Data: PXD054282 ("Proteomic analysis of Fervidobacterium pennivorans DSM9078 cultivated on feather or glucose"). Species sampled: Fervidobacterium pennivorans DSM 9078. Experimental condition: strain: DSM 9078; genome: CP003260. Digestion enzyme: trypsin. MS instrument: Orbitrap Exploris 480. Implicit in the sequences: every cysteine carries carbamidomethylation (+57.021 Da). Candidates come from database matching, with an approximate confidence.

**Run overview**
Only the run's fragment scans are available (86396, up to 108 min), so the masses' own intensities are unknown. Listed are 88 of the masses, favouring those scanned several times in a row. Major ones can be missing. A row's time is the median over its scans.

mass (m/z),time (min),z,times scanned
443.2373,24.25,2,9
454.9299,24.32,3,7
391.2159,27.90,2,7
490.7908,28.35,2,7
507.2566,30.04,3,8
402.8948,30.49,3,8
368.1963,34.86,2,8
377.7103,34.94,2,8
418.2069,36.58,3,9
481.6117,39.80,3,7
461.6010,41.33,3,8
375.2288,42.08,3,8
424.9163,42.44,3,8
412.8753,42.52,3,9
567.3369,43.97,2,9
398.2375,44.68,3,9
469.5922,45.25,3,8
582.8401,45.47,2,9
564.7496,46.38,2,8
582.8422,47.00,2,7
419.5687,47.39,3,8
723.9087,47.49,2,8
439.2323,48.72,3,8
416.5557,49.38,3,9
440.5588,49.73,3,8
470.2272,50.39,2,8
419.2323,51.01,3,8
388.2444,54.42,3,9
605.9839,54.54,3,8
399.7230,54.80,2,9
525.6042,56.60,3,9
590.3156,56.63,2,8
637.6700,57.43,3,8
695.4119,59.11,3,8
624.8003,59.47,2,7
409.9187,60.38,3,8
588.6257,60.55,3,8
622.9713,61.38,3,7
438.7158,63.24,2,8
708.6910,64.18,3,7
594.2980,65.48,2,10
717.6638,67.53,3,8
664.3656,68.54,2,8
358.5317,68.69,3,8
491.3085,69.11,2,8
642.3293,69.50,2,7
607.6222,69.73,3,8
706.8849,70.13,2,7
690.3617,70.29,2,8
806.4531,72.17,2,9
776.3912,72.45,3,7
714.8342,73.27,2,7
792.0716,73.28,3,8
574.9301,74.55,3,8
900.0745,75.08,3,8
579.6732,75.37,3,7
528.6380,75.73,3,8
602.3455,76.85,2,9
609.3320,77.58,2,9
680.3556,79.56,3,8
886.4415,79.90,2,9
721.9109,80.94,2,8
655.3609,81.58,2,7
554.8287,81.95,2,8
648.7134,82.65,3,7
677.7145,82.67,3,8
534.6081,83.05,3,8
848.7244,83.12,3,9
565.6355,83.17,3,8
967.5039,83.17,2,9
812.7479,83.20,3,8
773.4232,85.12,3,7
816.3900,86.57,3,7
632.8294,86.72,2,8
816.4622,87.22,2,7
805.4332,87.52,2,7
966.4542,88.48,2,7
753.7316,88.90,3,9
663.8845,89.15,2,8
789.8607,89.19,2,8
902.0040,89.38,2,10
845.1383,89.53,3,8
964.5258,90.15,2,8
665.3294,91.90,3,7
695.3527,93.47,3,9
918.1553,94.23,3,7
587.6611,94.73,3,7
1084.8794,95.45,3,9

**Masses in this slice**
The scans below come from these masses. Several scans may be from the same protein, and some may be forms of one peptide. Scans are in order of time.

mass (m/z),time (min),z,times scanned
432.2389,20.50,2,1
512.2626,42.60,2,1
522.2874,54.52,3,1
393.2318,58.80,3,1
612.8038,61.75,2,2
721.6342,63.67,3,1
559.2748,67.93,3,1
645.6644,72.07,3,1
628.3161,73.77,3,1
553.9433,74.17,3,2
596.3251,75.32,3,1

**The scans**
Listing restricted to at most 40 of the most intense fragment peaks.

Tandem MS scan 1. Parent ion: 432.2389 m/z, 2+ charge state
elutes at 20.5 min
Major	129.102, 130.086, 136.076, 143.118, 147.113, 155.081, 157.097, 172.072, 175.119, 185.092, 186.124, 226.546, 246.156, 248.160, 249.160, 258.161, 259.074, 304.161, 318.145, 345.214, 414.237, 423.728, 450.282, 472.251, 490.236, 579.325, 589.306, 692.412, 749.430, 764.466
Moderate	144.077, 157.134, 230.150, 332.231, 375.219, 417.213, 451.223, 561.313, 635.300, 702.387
Call: NGIEFRK
P(correct): 95%
Peak annotations: y1-H2O 129.10 | y1-NH3 130.09 | a2 144.08 | y1 147.11 | b2 172.07 | y6²⁺ 375.22 | precursor-NH3²⁺ 423.73 | y3 450.28 | y4-H2O 561.31 | y4 579.33 | y5 692.41 | y6 749.43

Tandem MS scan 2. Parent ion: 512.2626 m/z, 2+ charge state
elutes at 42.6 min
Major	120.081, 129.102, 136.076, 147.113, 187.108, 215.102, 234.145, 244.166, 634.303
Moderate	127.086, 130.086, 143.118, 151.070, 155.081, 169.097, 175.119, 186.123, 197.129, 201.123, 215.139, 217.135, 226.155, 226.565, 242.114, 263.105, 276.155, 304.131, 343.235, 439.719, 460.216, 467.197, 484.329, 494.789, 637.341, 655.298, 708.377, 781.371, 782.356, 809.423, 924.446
Call: VDTAMYVPK
P(correct): 99%
Peak annotations: y1-H2O 129.10 | y1-NH3 130.09 | immonium Y 136.08 | y1 147.11 | a2 187.11 | b2 215.10 | y2-H2O 226.16 | y2 244.17 | internal TAM 304.13 | y3 343.24 | internal TAMY 467.20 | y5 637.34 | y6 708.38 | y7 809.42 | y8 924.45

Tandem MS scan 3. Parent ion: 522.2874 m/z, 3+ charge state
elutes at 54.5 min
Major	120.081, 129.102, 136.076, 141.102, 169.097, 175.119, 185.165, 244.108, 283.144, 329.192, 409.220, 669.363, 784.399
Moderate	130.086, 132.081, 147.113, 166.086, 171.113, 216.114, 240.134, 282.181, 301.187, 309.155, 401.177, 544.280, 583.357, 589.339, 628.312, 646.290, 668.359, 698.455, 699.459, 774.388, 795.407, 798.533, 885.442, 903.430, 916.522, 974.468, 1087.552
Call: VIKGGQPTDFLAYR
P(correct): 90%
Peak annotations: immonium F 120.08 | immonium Y 136.08 | y1 175.12 | a2 185.17 | y3 409.22 | b6 583.36 | y5 669.36 | y6 784.40 | y7 885.44

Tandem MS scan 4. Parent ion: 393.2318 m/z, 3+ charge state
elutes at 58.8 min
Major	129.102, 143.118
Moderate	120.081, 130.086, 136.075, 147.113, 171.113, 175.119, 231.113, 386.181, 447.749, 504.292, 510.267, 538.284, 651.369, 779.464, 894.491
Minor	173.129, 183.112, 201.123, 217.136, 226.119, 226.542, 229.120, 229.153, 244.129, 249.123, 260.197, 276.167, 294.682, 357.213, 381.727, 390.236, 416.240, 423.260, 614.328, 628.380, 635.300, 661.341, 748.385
Call: GIIDKIDYIK
P(correct): 99%
Peak annotations: y1-H2O 129.10 | y1-NH3 130.09 | immonium Y 136.08 | a2 143.12 | y1 147.11 | b2 171.11 | internal ID-CO 201.12 | internal ID 229.12 | internal DK 244.13 | y2 260.20 | internal IDK 357.21 | y6²⁺ 390.24 | y3 423.26 | y7²⁺ 447.75 | y8²⁺ 504.29 | y4 538.28 | y5 651.37 | y6 779.46 | y7 894.49

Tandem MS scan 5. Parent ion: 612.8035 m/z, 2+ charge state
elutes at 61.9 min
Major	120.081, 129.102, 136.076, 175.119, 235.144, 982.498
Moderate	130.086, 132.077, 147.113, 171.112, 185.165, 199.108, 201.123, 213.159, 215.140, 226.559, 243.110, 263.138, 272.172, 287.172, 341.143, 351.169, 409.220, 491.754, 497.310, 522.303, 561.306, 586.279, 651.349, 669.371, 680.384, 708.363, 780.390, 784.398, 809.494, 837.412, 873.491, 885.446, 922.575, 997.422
Against scan 3, the neutral mass is about 340.25 Da lighter. The peaks in common include that scan's y1, y3, y5, y6 and y7. Shifted by that mass: that scan's b6 to 243.11 (b3 here).
Call: GGQPTDFLAYR
P(correct): 99%
Peak annotations: immonium F 120.08 | immonium Y 136.08 | internal PT-CO 171.11 | y1 175.12 | internal PT 199.11 | b3 243.11 | y3 409.22 | y8²⁺ 491.75 | y4 522.30 | y5 669.37 | y6 784.40 | y7 885.45 | y8 982.50

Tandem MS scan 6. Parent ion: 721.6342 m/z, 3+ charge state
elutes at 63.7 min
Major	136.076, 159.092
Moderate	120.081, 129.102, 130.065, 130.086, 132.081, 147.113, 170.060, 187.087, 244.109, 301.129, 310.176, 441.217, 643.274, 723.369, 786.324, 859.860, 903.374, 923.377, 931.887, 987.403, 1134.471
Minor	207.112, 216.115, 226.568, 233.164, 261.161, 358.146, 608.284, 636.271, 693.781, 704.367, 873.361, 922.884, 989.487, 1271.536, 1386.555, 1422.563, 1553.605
Call: GGWGSFGQDHFNTESDMYK
P(correct): 99%
Peak annotations: immonium F 120.08 | y1-H2O 129.10 | y1-NH3 130.09 | immonium Y 136.08 | y1 147.11 | immonium W 159.09 | internal GW-CO 216.12 | internal GW 244.11 | b3 301.13 | y2 310.18 | b4 358.15 | y3 441.22 | y10²⁺ 636.27 | y5 643.27 | y11²⁺ 693.78 | y13²⁺ 786.32 | y14²⁺ 859.86 | y7 873.36 | y15²⁺ 903.37 | y16-H2O²⁺ 922.88 | y16-NH3²⁺ 923.38 | y16²⁺ 931.89 | y8 987.40 | y9 1134.47 | y10 1271.54 | y11 1386.56

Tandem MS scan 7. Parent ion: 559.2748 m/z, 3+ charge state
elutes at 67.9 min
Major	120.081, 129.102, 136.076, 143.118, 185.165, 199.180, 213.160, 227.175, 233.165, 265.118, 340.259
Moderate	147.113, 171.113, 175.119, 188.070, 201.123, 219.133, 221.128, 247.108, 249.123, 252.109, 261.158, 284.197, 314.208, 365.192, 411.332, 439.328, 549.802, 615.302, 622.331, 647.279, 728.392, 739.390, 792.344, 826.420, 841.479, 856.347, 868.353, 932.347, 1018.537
Call: GLLVTFIDNHDM(ox)ER
P(correct): 90%
Peak annotations: immonium F 120.08 | a2 143.12 | b2 171.11 | y1 175.12 | b3 284.20 | internal LVT 314.21 | y10²⁺ 647.28 | b8-H2O 841.48 | y7-CH4SO 868.35 | y7 932.35

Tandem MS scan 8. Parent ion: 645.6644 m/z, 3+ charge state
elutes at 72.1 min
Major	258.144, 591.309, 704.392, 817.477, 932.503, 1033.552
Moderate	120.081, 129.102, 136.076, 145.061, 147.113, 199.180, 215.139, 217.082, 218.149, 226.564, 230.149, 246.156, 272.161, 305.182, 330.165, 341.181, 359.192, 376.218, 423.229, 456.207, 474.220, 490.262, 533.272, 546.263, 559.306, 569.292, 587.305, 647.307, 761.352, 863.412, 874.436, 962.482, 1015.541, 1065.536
Call: SKEEELFVVLNTANDAR
P(correct): 90%
Also possible: SKEELEFVVLNTANDAR, probability 5%
The peaks leave doubt about the order of one residue pair.
Peak annotations for the leading candidate: immonium F 120.08 | y2 246.16 | b4-H2O 456.21 | b4 474.22 | y5 546.26 | y6 647.31 | y7 761.35 | b7 863.41 | y8 874.44 | b8 962.48
Probable co-eluting peptide: SGITDLLTNASAK [z=2] - b2 145.06 | y1 147.11 | y2 218.15 | b3 258.14 | y3 305.18 | b4 359.19 | y4 376.22 | y5 490.26 | b6 587.31 | y6 591.31 | y7 704.39 | y8 817.48 | y9 932.50 | y10 1033.55

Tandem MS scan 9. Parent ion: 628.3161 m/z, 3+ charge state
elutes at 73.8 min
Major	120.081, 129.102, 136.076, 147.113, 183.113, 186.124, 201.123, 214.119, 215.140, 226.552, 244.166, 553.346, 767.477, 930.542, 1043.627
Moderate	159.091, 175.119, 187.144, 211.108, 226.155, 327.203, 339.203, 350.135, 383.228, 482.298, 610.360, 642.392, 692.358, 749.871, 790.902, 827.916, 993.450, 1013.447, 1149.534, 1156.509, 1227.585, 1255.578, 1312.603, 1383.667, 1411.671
Call: EVGVDGFRVDTAMYVPK
P(correct): 90%
Peak annotations: immonium F 120.08 | y1-H2O 129.10 | immonium Y 136.08 | y1 147.11 | a2 201.12 | b2-H2O 211.11 | y2-H2O 226.16 | y2 244.17 | y12²⁺ 692.36 | y13²⁺ 749.87 | y15²⁺ 827.92

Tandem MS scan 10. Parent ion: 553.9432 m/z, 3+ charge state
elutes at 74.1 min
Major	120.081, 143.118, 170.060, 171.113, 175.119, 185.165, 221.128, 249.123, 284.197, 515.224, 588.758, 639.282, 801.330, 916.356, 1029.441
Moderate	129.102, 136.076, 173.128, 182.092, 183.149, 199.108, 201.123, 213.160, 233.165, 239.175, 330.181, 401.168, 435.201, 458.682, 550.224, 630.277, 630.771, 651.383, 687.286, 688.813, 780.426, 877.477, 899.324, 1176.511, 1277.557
Relative to scan 7, this peptide measures about 15.99 Da lighter. Recurring here: that scan's b2, b3 and y1. Shifted by that mass, divided by the ion's charge: that scan's y7 to 916.36, y10²⁺ to 639.28.
Call: GLLVTFIDNHDMER
P(correct): 99%
Peak annotations: immonium F 120.08 | a2 143.12 | b2 171.11 | internal VT-CO 173.13 | y1 175.12 | internal LV-CO 185.17 | internal VT 201.12 | internal LV 213.16 | internal TF-CO 221.13 | internal TF 249.12 | b3 284.20 | y6²⁺ 401.17 | y3 435.20 | y7²⁺ 458.68 | y8²⁺ 515.22 | y4 550.22 | y9²⁺ 588.76 | y10-H2O²⁺ 630.28 | y10-NH3²⁺ 630.77 | y10²⁺ 639.28 | y5 687.29 | y11²⁺ 688.81 | y6 801.33 | y7-NH3 899.32 | y7 916.36 | y8 1029.44 | y9 1176.51 | y10 1277.56

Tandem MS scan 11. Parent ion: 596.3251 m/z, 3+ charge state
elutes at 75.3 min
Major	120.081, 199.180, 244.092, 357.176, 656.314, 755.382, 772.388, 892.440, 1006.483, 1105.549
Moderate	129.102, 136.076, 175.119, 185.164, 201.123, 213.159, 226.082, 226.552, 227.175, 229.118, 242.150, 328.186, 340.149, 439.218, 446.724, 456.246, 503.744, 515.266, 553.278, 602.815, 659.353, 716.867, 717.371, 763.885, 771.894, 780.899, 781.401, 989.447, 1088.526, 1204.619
Call: LIQDIVVNHVGNYFR
P(correct): 99%
Peak annotations: immonium F 120.08 | immonium Y 136.08 | y1 175.12 | internal IV-CO 185.16 | a2 199.18 | internal DI-CO 201.12 | internal IV 213.16 | b2 227.18 | internal DI 229.12 | internal IQ 242.15 | internal QD 244.09 | internal DIV 328.19 | internal IQD 357.18 | y7²⁺ 446.72 | internal QDIV 456.25 | y8²⁺ 503.74 | y9²⁺ 553.28 | y10²⁺ 602.82 | y5 656.31 | y11²⁺ 659.35 | y12²⁺ 716.87 | y12²⁺ 13C 717.37 | y6 755.38 | y13-H2O²⁺ 771.89 | y13-NH3²⁺ 772.39 | y13²⁺ 780.90 | y13²⁺ 13C 781.40 | y7 892.44 | y8-NH3 989.45 | y8 1006.48 | y9-NH3 1088.53 | y9 1105.55 | y10 1204.62

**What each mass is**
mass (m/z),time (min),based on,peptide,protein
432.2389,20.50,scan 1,NGIEFRK,Alpha-amylase (H9UER2)
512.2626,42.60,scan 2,VDTAMYVPK,Alpha-amylase (H9UER2)
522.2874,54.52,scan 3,VIKGGQPTDFLAYR,Alpha-amylase (H9UER2)
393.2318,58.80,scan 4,GIIDKIDYIK,Alpha-amylase (H9UER2)
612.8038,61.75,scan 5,GGQPTDFLAYR,Alpha-amylase (H9UER2)
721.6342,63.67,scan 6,GGWGSFGQDHFNTESDMYK,Alpha-amylase (H9UER2)
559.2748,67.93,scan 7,GLLVTFIDNHDM(ox)ER,Alpha-amylase (H9UER2)
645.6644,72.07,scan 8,SKEEELFVVLNTANDAR,Alpha-amylase (H9UER2)
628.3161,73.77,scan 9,EVGVDGFRVDTAMYVPK,Alpha-amylase (H9UER2)
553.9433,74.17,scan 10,GLLVTFIDNHDMER,Alpha-amylase (H9UER2)
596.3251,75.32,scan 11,LIQDIVVNHVGNYFR,Alpha-amylase (H9UER2)

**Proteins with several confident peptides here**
- Scans 1, 2, 3, 4, 5, 6, 7, 8, 9, 10 and 11: 10 peptides of Alpha-amylase (Ferpe_1956, H9UER2). These scans cover residues 86-95, 157-171, 257-273, 337-350, 361-374, 418-436, 440-446 and 475-491 of its 849 residues.